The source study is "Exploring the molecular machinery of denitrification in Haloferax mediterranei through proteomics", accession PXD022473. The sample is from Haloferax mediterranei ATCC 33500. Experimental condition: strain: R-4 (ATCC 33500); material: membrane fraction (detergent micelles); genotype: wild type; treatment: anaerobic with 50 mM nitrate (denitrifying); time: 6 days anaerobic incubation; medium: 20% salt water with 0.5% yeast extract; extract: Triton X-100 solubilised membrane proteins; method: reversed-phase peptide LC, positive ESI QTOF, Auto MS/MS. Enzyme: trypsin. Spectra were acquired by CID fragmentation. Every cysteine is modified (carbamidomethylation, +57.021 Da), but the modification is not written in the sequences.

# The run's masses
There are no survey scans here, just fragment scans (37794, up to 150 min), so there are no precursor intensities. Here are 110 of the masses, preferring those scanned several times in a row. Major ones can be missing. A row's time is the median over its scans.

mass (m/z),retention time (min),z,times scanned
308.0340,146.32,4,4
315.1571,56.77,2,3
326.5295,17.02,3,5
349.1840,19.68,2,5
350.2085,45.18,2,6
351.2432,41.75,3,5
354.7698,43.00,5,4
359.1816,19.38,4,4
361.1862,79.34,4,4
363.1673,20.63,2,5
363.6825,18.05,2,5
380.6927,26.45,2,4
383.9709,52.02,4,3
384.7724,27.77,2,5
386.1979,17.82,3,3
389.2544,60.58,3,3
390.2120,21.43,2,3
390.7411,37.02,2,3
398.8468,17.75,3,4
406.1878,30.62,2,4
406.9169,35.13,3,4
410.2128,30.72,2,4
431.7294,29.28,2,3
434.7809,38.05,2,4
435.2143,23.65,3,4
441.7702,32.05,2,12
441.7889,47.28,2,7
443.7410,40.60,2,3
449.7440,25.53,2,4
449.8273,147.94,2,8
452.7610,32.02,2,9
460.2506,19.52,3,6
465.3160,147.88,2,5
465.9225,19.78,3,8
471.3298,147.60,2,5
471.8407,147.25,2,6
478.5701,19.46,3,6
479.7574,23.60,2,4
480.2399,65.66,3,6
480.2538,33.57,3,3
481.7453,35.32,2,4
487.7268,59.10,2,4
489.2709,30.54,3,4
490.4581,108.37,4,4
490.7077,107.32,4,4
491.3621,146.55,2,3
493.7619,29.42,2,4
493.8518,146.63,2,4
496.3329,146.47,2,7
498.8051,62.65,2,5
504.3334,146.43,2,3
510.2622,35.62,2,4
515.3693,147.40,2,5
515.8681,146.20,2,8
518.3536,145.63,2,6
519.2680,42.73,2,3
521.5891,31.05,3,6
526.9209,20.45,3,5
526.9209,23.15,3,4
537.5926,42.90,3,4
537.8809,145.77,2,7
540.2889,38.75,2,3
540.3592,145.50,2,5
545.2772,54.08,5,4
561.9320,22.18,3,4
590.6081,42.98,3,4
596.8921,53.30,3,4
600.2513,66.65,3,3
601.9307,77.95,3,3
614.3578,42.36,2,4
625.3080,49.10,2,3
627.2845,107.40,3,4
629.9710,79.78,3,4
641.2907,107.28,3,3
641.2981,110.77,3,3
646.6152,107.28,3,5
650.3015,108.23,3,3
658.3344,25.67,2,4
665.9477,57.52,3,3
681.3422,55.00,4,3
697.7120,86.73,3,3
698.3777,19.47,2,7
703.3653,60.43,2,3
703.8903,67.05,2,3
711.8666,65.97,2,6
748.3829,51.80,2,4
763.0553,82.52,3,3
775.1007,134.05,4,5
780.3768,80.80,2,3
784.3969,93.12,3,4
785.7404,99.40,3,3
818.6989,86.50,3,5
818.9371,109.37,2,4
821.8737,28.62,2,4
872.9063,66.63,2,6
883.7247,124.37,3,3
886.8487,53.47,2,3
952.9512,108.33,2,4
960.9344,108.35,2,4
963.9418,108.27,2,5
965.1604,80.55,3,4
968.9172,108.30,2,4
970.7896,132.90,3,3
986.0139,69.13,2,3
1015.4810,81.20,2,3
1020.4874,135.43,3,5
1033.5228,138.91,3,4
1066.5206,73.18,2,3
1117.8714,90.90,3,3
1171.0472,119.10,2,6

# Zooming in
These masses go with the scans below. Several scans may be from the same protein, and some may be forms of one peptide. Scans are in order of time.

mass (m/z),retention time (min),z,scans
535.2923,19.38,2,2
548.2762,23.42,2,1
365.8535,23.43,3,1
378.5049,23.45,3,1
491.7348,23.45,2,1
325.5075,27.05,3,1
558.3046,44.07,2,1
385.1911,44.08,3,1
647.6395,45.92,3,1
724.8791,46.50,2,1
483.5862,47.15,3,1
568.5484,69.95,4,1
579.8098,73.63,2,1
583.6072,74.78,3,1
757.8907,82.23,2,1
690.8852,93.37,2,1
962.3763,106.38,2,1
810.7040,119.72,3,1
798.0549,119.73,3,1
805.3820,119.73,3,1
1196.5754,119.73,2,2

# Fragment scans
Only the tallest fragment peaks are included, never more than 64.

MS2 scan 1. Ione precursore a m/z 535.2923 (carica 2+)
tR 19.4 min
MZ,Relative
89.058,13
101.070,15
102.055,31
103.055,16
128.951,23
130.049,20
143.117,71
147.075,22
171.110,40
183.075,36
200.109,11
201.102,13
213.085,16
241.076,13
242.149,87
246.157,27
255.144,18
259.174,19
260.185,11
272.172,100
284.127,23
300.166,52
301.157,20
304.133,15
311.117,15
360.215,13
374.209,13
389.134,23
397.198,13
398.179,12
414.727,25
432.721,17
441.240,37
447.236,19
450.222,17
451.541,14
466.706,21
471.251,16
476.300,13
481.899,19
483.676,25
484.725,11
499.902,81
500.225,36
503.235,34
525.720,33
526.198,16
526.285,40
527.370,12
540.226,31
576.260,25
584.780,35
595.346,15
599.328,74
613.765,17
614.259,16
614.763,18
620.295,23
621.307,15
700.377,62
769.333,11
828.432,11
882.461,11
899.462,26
Fragment annotation:
246.157 y2+ +AR
374.209 y3+ +Q
599.328 y5+ +PQ
300.166 y5++
700.377 y6+ +T
828.432 y7+ +Q
414.727 y7++
899.462 y8+ +A
171.110 b2+ +GL
242.149 b3+ +A
471.251 b5+ +QT
441.240 y8-H2O++
143.117 a2+
526.285 prec-H2O++
101.070 Imm-Q
Proposed peptides:
#1 GLAQTPQQAR (0.99)

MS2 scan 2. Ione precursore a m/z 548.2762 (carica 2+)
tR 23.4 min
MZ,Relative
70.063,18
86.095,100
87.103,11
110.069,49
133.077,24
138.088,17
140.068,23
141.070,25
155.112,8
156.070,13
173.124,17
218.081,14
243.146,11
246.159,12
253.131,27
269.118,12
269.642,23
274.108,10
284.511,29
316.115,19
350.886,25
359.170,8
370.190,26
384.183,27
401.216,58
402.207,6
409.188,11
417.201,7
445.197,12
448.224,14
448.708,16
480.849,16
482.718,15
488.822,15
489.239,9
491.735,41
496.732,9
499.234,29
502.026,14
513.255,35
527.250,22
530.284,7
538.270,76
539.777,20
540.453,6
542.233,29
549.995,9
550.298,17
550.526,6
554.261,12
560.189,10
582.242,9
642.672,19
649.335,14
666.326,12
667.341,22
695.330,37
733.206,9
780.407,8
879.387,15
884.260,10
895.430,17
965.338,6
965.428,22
Fragment annotation:
401.216 y3+ +PER
538.270 y4+ +H
269.642 y4++
780.407 y6+ +EL
895.430 y7+ +D
448.224 y7++
491.735 y8++ +S
445.197 b4+
695.330 b6+ +LH
384.183 y3-NH3+
965.428 y8-NH3+
482.718 y8-H2O++
417.201 a4+
667.341 a6+
70.063 Imm-P
86.095 Imm-L/I
110.069 Imm-H
Proposed peptides:
#1 LSDELHPER (0.99)

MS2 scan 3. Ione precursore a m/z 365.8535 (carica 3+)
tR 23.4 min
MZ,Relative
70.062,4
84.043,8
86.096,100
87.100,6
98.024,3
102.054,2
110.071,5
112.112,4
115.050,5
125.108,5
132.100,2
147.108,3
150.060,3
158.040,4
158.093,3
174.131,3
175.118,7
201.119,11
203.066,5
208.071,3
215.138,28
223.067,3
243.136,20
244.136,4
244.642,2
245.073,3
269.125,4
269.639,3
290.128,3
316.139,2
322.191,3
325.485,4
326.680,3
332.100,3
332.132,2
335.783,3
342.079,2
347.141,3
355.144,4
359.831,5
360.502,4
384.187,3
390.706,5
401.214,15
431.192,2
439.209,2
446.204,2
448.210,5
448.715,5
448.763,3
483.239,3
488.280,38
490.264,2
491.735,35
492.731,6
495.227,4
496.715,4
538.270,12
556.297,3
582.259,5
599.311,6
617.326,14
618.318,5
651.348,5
The same neutral mass as scan 2, at another charge and at about the same time. Shared peaks include scan 2's y3+, y4+, y4++ and y8++.
Fragment annotation:
175.118 y1+ +R
401.214 y3+ +PE
538.270 y4+ +H
269.639 y4++
651.348 y5+ +L
390.706 y6++ +E
448.210 y7++ +D
491.735 y8++ +S
201.119 b2+ +LS
158.093 y1-NH3+
384.187 y3-NH3+
439.209 y7-H2O++
203.066 int(SD)
70.062 Imm-P
84.043 Imm-E-H2O
86.096 Imm-L/I
102.054 Imm-E
110.071 Imm-H
87.100 Imm-L/I M+1
448.715 y7++ M+1
Proposed peptides:
#1 LSDELHPER (0.99)

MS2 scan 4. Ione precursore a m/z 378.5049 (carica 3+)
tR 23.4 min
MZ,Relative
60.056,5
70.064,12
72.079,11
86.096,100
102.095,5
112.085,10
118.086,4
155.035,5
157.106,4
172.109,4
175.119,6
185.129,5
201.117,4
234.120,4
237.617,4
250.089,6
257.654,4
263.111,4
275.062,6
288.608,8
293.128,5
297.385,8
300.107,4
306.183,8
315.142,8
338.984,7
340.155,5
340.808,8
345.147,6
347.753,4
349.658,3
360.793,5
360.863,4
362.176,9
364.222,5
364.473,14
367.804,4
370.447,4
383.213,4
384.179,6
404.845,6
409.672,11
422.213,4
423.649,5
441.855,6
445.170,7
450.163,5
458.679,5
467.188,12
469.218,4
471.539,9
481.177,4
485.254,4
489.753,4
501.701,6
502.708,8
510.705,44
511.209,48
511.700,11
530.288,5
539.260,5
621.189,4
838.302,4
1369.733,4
Against scan 3, this peptide measures about 37.95 Da heavier. Recurring here: scan 3's y1+. Shifted by that mass, divided by the ion's charge: that scan's y4++ to 288.608, y7++ to 467.188, y8++ to 510.705.
Fragment annotation:
175.119 y1+ +R
288.608 y4++ +HPE[Cation:Ca]
409.672 y6++ +EL
467.188 y7++ +D
510.705 y8++ +S
340.808 y8+++
157.106 y1-H2O+
458.679 y7-NH3++
501.701 y8-H2O++
70.064 Imm-P
86.096 Imm-L/I
112.085 Imm-R-NH3
511.209 y8++ M+1
Proposed peptides:
#1 LSDELHPER + a calcium ion in place of two protons (+37.947 Da) (site open) (0.90)

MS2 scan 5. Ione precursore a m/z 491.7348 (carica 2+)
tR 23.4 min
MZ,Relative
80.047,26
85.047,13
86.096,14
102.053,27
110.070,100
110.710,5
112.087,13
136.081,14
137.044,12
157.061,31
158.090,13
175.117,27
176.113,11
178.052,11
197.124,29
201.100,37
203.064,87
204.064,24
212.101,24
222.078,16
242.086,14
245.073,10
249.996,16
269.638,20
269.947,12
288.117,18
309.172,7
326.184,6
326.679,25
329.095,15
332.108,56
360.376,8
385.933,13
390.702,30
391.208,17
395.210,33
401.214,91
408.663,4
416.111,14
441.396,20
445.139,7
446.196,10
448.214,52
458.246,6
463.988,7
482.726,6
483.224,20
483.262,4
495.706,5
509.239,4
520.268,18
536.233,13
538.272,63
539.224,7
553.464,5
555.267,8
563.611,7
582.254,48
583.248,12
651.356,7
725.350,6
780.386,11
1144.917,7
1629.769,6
Against scan 2, the neutral mass is about 113.08 Da lighter. The peaks in common include scan 2's y3+, y4+, y4++ and y7++. Shifted by that mass: scan 2's b4+ to 332.108 (b3+ here), b6+ to 582.254 (b5+ here).
Fragment annotation:
175.117 y1+ +R
401.214 y3+ +PE
538.272 y4+ +H
269.638 y4++
651.356 y5+ +L
326.184 y5++
780.386 y6+ +E
390.702 y6++
448.214 y7++ +D
203.064 b2+ +SD
332.108 b3+ +E
582.254 b5+ +LH
158.090 y1-NH3+
520.268 y4-H2O+
482.726 prec-H2O++
483.224 prec-NH3++
86.096 Imm-L/I
102.053 Imm-E
110.070 Imm-H
112.087 Imm-R-NH3
Proposed peptides:
#1 SDELHPER (0.99)

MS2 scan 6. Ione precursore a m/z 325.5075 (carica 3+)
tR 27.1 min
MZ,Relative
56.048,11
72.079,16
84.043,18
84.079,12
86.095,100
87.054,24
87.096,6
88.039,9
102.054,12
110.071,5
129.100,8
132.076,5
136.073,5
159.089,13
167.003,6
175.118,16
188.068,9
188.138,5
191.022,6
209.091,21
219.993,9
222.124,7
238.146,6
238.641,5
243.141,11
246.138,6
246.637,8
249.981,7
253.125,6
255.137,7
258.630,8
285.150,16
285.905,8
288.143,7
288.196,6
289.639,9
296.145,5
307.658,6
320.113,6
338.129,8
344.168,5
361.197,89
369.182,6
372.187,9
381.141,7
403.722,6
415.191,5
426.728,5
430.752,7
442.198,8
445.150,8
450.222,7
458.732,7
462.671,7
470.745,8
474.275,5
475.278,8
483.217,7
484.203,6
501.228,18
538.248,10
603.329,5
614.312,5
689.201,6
Fragment annotation:
175.118 y1+ +R
361.197 y2+ +W
474.275 y3+ +L
603.329 y4+ +E
243.141 b2+ +NK
372.187 b3+ +E
501.228 b4+ +E
614.312 b5+ +L
307.658 b5++
344.168 y2-NH3+
483.217 b4-H2O+
484.203 b4-NH3+
87.054 a1+
84.043 Imm-E-H2O
84.079 Imm-K-NH3
86.095 Imm-L/I
102.054 Imm-E
159.089 Imm-W
Proposed peptides:
#1 NKEELWR (0.99)

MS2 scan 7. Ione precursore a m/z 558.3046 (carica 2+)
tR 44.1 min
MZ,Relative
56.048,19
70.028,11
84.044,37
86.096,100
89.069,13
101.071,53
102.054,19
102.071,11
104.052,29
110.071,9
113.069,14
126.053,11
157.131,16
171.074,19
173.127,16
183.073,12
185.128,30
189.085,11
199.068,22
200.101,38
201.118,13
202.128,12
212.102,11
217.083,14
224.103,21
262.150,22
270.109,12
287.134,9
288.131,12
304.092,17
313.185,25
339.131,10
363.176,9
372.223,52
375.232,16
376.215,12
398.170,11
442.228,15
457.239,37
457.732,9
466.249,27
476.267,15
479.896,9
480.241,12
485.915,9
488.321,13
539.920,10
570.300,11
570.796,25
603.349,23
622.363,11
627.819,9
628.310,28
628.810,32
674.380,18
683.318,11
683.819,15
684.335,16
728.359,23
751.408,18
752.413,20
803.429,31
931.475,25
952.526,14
Fragment annotation:
262.150 y2+ +SR
375.232 y3+ +L
488.321 y4+ +L
603.349 y5+ +D
674.380 y6+ +A
803.429 y7+ +E
931.475 y8+ +Q
466.249 y8++
185.128 b2+ +IA
313.185 b3+ +Q
442.228 b4+ +E
457.239 y8-H2O++
457.732 y8-NH3++
157.131 a2+
84.044 Imm-E-H2O
86.096 Imm-L/I
101.071 Imm-Q
102.054 Imm-E
Proposed peptides:
#1 IAQEADLLSR (0.99)

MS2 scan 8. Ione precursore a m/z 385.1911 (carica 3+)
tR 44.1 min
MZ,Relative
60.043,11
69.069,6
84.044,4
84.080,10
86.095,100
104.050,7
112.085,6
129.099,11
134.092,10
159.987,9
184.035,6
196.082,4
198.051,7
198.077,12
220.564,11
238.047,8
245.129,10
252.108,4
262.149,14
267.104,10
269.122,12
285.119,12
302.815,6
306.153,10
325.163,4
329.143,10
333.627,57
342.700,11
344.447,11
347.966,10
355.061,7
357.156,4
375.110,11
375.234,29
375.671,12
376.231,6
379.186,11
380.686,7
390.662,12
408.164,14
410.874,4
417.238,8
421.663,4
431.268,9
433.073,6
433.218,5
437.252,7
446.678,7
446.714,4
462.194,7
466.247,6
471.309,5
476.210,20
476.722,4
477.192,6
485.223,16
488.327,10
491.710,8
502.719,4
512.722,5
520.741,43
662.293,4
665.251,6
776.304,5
Against scan 7, the neutral mass is about 37.96 Da heavier. Recurring here: that scan's y2+, y3+ and y4+. Shifted by that mass, divided by the ion's charge: scan 7's y8++ to 485.223.
Fragment annotation:
262.149 y2+ +SR
375.234 y3+ +L
488.327 y4+ +L
485.223 y8++
520.741 y9++ +A
245.129 y2-NH3+
476.210 y8-H2O++
379.186 prec-H2O+++
84.044 Imm-Q-NH3
86.095 Imm-L/I
Proposed peptides:
#1 IAQEADLLSR with a calcium ion in place of two protons (+37.947 Da); the site is not settled (0.90)

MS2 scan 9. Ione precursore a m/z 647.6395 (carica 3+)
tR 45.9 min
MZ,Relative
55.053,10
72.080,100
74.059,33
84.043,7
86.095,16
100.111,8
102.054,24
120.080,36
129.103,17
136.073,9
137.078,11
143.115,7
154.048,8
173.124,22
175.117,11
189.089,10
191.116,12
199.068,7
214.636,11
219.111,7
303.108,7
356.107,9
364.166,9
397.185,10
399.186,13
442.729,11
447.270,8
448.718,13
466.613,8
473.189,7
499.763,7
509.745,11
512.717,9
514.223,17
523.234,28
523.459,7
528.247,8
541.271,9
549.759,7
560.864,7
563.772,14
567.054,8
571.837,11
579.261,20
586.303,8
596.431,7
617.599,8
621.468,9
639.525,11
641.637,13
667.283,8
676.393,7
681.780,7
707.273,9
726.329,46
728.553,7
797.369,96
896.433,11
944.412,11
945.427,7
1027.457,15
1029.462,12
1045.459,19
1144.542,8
Fragment annotation:
74.059 y1++ +K
579.261 y5+
726.329 y6+ +F
797.369 y7+ +A
399.186 y7++
896.433 y8+ +V
448.718 y8++
944.412 b8+
1045.459 b9+ +T
523.234 b9++
1144.542 b10+ +V
129.103 y1-H2O+
1027.457 b9-H2O+
514.223 b9-H2O++
563.772 b10-H2O++
641.637 prec-H2O+++
191.116 int(AF-CO)
219.111 int(AF)
473.189 int(EVDE)
72.080 Imm-V
84.043 Imm-E-H2O
102.054 Imm-E
120.080 Imm-F
Proposed peptides:
#1 KVEVDEEDTVAFDETSK (0.90)

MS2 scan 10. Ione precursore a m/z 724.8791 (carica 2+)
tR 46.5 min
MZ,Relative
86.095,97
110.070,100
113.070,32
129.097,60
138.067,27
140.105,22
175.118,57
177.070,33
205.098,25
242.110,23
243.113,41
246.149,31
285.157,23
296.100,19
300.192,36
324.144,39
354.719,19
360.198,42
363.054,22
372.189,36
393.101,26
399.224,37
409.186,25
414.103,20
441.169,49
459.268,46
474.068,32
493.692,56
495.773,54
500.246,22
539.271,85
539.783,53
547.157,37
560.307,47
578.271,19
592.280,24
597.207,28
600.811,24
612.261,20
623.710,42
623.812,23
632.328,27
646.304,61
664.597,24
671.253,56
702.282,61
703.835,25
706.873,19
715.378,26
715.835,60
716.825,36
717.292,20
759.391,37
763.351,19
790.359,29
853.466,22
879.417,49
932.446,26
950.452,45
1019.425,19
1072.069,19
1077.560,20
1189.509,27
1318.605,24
Fragment annotation:
175.118 y1+ +R
360.198 y4+ +GGA
459.268 y5+ +V
560.307 y6+ +T
853.466 y9+ +GHV
495.773 y10++ +H
1077.560 y11+ +S
539.271 y11++
372.189 b3+ +[Gln->pyro-Glu]-QFI
790.359 b7+
578.271 b5-H2O+
285.157 int(VGGA)
300.192 int(VTV)
86.095 Imm-L/I
110.070 Imm-H
Proposed peptides:
#1 [Gln->pyro-Glu]-QFISHGHVTVGGAR (0.99)

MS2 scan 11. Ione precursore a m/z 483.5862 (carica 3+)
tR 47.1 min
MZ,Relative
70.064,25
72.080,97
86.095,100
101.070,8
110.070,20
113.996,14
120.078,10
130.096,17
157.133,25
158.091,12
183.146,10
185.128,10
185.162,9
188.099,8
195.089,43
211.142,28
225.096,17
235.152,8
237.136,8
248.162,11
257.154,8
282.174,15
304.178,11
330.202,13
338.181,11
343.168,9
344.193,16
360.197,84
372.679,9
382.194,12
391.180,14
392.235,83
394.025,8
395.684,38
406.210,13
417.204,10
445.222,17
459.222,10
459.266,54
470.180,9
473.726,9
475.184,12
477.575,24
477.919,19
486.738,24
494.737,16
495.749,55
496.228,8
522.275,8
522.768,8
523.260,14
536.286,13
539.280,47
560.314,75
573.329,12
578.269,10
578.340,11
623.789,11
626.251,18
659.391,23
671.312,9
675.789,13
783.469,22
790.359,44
Same neutral mass as scan 10, in a different charge state. The peaks in common include scan 10's b7+, y4+, y5+, y6+ and y11++.
Fragment annotation:
360.197 y4+
459.266 y5+ +V
560.314 y6+ +T
659.391 y7+ +V
330.202 y7++
539.280 y11++
459.222 b4+
790.359 b7+ +HGH
395.684 b7++
445.222 b8++ +V
495.749 b9++ +T
158.091 y1-NH3+
343.168 y4-NH3+
578.269 b5-H2O+
486.738 b9-H2O++
344.193 a3+
477.575 prec-H2O+++
195.089 int(HG)
225.096 int(SH)
237.136 int(HV)
338.181 int(ISH)
72.080 Imm-V
86.095 Imm-L/I
101.070 Imm-Q
110.070 Imm-H
Proposed peptides:
#1 [Gln->pyro-Glu]-QFISHGHVTVGGAR (0.90)

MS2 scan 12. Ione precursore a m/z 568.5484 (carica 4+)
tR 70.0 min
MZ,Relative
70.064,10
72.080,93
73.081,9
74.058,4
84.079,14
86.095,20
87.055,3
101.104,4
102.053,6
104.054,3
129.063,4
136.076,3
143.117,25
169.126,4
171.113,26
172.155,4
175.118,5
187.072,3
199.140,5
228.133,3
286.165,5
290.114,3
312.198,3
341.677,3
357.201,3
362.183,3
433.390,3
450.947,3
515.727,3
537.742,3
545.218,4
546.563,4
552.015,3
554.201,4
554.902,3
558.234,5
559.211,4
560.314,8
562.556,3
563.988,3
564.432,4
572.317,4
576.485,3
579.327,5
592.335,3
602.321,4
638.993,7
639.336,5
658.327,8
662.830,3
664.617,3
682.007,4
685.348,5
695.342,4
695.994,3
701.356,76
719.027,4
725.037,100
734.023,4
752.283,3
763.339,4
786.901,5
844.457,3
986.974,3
Fragment annotation: none made
Proposed peptides: unknown

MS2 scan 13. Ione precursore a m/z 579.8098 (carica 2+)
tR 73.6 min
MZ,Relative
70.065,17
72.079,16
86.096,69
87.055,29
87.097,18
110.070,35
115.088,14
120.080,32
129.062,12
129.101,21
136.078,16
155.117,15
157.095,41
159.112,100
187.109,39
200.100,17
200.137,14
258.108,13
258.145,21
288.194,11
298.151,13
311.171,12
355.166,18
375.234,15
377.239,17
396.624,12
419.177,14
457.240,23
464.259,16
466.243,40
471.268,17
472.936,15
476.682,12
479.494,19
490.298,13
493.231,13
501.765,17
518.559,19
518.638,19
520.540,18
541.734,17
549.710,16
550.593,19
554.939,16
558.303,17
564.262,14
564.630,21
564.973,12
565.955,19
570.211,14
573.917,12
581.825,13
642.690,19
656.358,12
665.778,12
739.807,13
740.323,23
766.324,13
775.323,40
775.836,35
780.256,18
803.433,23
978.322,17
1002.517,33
Fragment annotation: none made
Proposed peptides: unidentified

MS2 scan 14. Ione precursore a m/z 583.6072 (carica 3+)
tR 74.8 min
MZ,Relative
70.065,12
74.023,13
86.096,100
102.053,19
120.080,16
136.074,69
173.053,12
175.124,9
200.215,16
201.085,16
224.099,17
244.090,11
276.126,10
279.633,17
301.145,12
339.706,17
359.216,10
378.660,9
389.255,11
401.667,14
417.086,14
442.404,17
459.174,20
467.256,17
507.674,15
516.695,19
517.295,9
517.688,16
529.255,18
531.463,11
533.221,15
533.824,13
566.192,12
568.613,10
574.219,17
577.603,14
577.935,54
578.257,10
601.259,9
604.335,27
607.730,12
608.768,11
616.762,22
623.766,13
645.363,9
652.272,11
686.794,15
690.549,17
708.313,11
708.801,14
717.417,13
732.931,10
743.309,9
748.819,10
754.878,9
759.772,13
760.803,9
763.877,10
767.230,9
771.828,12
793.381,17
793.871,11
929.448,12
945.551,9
Fragment annotation:
389.255 y3+ +TLR
604.335 y5+ +SQ
717.417 y6+ +I
359.216 y6++
708.313 y12++
793.381 y14++ +GI
929.448 y8-H2O+
577.603 prec-H2O+++
577.935 prec-NH3+++
86.096 Imm-L/I
136.074 Imm-Y
Proposed peptides:
#1 YGILSTEDDISQTLR plus a calcium ion in place of two protons (+37.947 Da), site not determined (0.30)

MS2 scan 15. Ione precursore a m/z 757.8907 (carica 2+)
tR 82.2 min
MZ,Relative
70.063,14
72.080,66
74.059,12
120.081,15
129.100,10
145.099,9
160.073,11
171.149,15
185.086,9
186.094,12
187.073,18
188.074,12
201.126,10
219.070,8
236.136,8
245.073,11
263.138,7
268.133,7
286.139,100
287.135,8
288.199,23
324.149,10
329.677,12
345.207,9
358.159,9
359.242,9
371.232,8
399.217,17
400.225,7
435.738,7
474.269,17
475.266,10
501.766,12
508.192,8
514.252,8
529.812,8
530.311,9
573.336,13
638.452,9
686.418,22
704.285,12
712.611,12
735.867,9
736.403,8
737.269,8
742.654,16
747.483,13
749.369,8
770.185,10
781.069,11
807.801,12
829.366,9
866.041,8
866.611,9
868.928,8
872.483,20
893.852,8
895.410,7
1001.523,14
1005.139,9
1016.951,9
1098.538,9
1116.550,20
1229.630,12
Fragment annotation:
288.199 y2+ +LR
359.242 y3+ +A
474.269 y4+ +D
573.336 y5+ +V
686.418 y6+ +L
872.483 y8+ +DA
1001.523 y9+ +E
1116.550 y10+ +D
1229.630 y11+ +I
187.073 b2+ +GE
286.139 b3+ +V
399.217 b4+ +I
514.252 b5+ +D
829.366 b8+ +EDA
1098.538 y10-H2O+
268.133 b3-H2O+
749.369 prec-NH3++
358.159 int(IDE)
72.080 Imm-V
Proposed peptides:
#1 GEVIDEDALVDALR (0.99)

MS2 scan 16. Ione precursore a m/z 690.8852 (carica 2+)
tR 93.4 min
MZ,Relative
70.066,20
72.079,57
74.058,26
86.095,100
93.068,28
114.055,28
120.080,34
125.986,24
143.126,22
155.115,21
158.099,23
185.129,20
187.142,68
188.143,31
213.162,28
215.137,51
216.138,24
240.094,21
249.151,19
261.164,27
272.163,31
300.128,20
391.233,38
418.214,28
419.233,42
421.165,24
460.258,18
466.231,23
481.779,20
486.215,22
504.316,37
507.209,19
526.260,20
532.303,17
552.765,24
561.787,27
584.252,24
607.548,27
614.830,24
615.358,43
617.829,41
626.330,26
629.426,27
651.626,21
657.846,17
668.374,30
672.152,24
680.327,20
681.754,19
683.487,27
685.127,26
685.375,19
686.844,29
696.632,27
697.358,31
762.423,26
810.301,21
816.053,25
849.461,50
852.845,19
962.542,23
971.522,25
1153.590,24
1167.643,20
Fragment annotation:
615.358 y6+
762.423 y7+ +F
849.461 y8+ +S
962.542 y9+ +L
481.779 y9++
215.137 b2+ +TL
272.163 b3+ +G
419.233 b4+ +F
532.303 b5+ +L
187.142 a2+
391.233 a4+
504.316 a5+
86.095 Imm-L/I
120.080 Imm-F
Proposed peptides:
#1 TLGFLSFGAIAQR (0.99)

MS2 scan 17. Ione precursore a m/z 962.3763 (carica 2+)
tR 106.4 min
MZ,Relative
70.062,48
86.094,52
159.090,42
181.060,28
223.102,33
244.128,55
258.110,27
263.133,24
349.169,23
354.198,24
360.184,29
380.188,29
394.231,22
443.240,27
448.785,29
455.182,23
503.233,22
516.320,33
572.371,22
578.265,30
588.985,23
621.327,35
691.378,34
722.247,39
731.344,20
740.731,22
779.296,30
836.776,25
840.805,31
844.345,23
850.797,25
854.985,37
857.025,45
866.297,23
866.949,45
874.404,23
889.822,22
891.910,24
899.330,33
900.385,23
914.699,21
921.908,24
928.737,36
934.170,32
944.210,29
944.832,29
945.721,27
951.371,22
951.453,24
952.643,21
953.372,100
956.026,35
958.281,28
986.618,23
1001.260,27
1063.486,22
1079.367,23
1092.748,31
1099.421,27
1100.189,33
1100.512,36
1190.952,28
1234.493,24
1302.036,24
Fragment annotation: none made
Proposed peptides: none found

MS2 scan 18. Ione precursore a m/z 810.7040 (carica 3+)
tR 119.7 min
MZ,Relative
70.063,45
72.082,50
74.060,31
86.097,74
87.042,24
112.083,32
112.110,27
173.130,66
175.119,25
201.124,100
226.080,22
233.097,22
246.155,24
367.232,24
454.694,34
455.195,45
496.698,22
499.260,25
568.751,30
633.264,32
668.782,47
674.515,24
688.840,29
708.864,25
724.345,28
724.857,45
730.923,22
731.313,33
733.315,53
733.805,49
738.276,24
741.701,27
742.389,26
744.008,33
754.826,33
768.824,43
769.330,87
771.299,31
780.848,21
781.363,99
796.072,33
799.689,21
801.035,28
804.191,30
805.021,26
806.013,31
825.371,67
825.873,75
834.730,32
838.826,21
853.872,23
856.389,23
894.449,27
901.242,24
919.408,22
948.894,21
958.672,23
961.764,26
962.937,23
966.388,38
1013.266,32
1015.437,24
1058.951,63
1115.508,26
Fragment annotation:
175.119 y1+ +R
246.155 y2+ +A
724.345 y6+
781.363 y7+ +G
894.449 y8+ +L
731.313 y13++
780.848 y14++ +V
1058.951 y20++
1115.508 y21++ +L
201.124 b2+ +SL
173.130 a2+
805.021 prec-NH3+++
72.082 Imm-V
86.097 Imm-L/I
Proposed peptides:
#1 SLLGQAQGDVEEAEALGAEFMAR, carrying a calcium ion in place of two protons (+37.947 Da) at an undetermined site (0.40)

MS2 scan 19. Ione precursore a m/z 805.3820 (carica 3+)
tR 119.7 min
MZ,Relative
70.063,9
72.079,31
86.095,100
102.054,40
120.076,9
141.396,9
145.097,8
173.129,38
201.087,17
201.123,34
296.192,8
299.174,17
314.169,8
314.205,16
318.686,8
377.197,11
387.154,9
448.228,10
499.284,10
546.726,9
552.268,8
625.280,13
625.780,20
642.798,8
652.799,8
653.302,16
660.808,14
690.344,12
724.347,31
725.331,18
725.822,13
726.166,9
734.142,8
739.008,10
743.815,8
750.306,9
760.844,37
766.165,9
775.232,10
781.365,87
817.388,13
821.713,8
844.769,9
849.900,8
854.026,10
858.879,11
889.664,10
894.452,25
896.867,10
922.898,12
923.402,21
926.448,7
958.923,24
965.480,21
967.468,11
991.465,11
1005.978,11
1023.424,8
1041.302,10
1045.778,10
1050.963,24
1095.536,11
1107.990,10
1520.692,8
Fragment annotation:
377.197 y3+ +MAR
653.302 y5+ +EF
724.347 y6+ +A
781.365 y7+ +G
894.452 y8+ +L
965.480 y9+ +A
858.879 y16++
922.898 y17++ +Q
1050.963 y20++ +GQA
201.123 b2+ +SL
314.205 b3+ +L
499.284 b5+ +GQ
1520.692 b15+
296.192 b3-H2O+
173.129 a2+
201.087 int(EA)
314.169 int(EAL)
72.079 Imm-V
86.095 Imm-L/I
102.054 Imm-E
923.402 y17++ M+1
Proposed peptides:
#1 SLLGQAQGDVEEAEALGAEFMAR and a sodium ion in place of a proton (+21.982 Da), position not fixed by the fragments (0.90)

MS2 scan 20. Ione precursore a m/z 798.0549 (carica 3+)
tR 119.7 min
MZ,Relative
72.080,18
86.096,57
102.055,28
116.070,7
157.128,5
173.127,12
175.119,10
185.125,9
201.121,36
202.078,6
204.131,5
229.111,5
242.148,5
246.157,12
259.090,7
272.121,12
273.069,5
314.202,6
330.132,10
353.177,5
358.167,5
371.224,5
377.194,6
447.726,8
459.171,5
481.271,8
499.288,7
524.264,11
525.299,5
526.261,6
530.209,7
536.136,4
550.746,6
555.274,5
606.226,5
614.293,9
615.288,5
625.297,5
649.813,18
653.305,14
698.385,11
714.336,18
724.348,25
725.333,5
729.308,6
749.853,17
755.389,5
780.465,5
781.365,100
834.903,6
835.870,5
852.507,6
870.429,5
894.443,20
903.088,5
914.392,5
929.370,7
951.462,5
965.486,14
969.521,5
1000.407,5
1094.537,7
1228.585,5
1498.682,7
Against scan 19, the neutral mass is about 21.98 Da lighter. Shared peaks include that scan's b3+, b5+, y3+, y5+, y6+, y7+, y8+ and y9+. Moved by the same mass: that scan's b15+ to 1498.682.
Fragment annotation:
175.119 y1+ +R
246.157 y2+ +A
377.194 y3+ +M
524.264 y4+ +F
653.305 y5+ +E
724.348 y6+ +A
781.365 y7+ +G
894.443 y8+ +L
447.726 y8++
965.486 y9+ +A
1094.537 y10+ +E
201.121 b2+ +SL
314.202 b3+ +L
371.224 b4+ +G
499.288 b5+ +Q
698.385 b7+ +AQ
870.429 b9+ +GD
1498.682 b15+
481.271 b5-H2O+
173.127 a2+
242.148 int(ALG)
259.090 int(EE)
272.121 int(GDV)
459.171 int(EEAE)
72.080 Imm-V
86.096 Imm-L/I
102.055 Imm-E
Proposed peptides:
#1 SLLGQAQGDVEEAEALGAEFMAR (0.99)

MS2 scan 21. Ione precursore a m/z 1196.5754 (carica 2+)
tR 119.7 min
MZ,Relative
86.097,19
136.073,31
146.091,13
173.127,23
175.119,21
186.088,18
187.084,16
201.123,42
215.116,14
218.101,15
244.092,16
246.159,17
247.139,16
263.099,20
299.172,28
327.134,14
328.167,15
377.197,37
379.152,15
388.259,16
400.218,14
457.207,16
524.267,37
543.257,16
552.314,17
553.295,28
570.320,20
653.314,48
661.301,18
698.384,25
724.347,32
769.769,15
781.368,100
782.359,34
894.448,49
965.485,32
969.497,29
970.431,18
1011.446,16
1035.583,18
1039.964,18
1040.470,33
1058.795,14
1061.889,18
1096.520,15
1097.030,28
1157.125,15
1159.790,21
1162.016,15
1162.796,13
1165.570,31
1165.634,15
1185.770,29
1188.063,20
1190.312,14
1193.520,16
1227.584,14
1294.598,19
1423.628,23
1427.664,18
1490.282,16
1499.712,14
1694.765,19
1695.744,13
Same neutral mass as scan 20, at another charge and at about the same time. The peaks in common include scan 20's y2+, y3+, y4+, y5+, y6+, y7+, y8+ and y9+.
Fragment annotation:
175.119 y1+ +R
246.159 y2+ +A
377.197 y3+ +M
524.267 y4+ +F
653.314 y5+ +E
724.347 y6+ +A
781.368 y7+ +G
894.448 y8+ +L
965.485 y9+ +A
1165.570 y11+ +AE
1294.598 y12+ +E
1423.628 y13+ +E
1694.765 y16+ +GDV
1011.446 y19++ +QAQ
1039.964 y20++ +G
1096.520 y21++ +L
201.123 b2+ +SL
570.320 b6+
698.384 b7+ +Q
969.497 b10+ +GDV
1227.584 b12+ +EE
1427.664 b14+ +AE
552.314 b6-H2O+
553.295 b6-NH3+
173.127 a2+
1188.063 prec-NH3++
186.088 int(GQ)
299.172 int(LGQ)
86.097 Imm-L/I
1040.470 y20++ M+1
1097.030 y21++ M+1
Proposed peptides:
#1 SLLGQAQGDVEEAEALGAEFMAR (0.99)

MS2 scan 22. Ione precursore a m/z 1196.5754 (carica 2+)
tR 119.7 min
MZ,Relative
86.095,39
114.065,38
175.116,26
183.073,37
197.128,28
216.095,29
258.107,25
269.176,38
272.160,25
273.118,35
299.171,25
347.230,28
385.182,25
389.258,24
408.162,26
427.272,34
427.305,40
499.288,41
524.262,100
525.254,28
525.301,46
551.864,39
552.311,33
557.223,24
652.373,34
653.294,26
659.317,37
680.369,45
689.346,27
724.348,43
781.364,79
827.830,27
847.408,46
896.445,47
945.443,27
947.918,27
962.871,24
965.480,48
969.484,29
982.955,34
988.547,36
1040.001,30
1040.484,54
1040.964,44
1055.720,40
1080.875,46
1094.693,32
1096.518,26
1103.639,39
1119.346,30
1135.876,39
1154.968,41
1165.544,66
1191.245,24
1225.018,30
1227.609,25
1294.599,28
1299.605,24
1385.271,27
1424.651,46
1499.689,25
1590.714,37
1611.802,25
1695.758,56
The same precursor as scan 21 and at about the same time. The peaks in common include that scan's b12+, y1+, y4+, y6+, y7+, y9+, y12+ and y21++.
Fragment annotation:
175.116 y1+ +R
524.262 y4+ +FMA
724.348 y6+ +AE
781.364 y7+ +G
965.480 y9+ +AL
1294.599 y12+ +EAE
1096.518 y21++
499.288 b5+
969.484 b10+
1227.609 b12+ +EE
1611.802 b16+
552.311 b6-H2O+
680.369 b7-H2O+
258.107 int(GAE)
299.171 int(LGQ)
385.182 int(GQAQ)
86.095 Imm-L/I
Proposed peptides:
#1 SLLGQAQGDVEEAEALGAEFMAR (0.90)

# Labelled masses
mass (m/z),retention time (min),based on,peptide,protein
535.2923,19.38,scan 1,GLAQTPQQAR,rpsD
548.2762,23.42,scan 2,LSDELHPER,rpsD
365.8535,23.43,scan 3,LSDELHPER,rpsD
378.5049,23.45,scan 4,"LSDELHPER and a calcium ion in place of two protons (+37.947 Da), position not fixed by the fragments",rpsD
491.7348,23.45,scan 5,SDELHPER,rpsD
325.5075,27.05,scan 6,NKEELWR,rpsD
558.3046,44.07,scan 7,IAQEADLLSR,rpsD
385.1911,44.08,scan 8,"IAQEADLLSR and a calcium ion in place of two protons (+37.947 Da), position not fixed by the fragments",rpsD
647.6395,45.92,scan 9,KVEVDEEDTVAFDETSK,rpsD
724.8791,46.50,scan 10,[Gln->pyro-Glu]-QFISHGHVTVGGAR,rpsD
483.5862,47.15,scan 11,[Gln->pyro-Glu]-QFISHGHVTVGGAR,rpsD
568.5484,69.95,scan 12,not assigned,-
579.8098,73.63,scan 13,not assigned,-
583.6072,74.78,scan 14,"YGILSTEDDISQTLR and a calcium ion in place of two protons (+37.947 Da), position not fixed by the fragments (only a guess)","rpsD, if the peptide is right"
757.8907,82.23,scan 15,GEVIDEDALVDALR,serA
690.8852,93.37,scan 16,TLGFLSFGAIAQR,serA
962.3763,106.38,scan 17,not assigned,-
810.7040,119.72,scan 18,"SLLGQAQGDVEEAEALGAEFMAR and a calcium ion in place of two protons (+37.947 Da), position not fixed by the fragments (only a guess)","rpsD, if the peptide is right"
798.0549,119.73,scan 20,SLLGQAQGDVEEAEALGAEFMAR,rpsD
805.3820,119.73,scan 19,"SLLGQAQGDVEEAEALGAEFMAR, carrying a sodium ion in place of a proton (+21.982 Da) at an undetermined site",rpsD
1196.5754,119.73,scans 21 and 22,SLLGQAQGDVEEAEALGAEFMAR,rpsD

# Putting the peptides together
- Scans 1, 2, 3, 4, 5, 6, 7, 8, 9, 10, 11, 19, 20, 21 and 22: 8 peptides of Small ribosomal subunit protein uS4 (rpsD, I3R8A8). These scans cover residues 22-31, 36-42, 56-78, 115-138 and 145-170 of its 175 residues. Scans 14 and 18 may belong here too.
- Scans 15 and 16: 2 peptides of C-terminal binding protein (serA, I3R1Y6). These scans cover residues 136-148 and 226-239 of its 311 residues.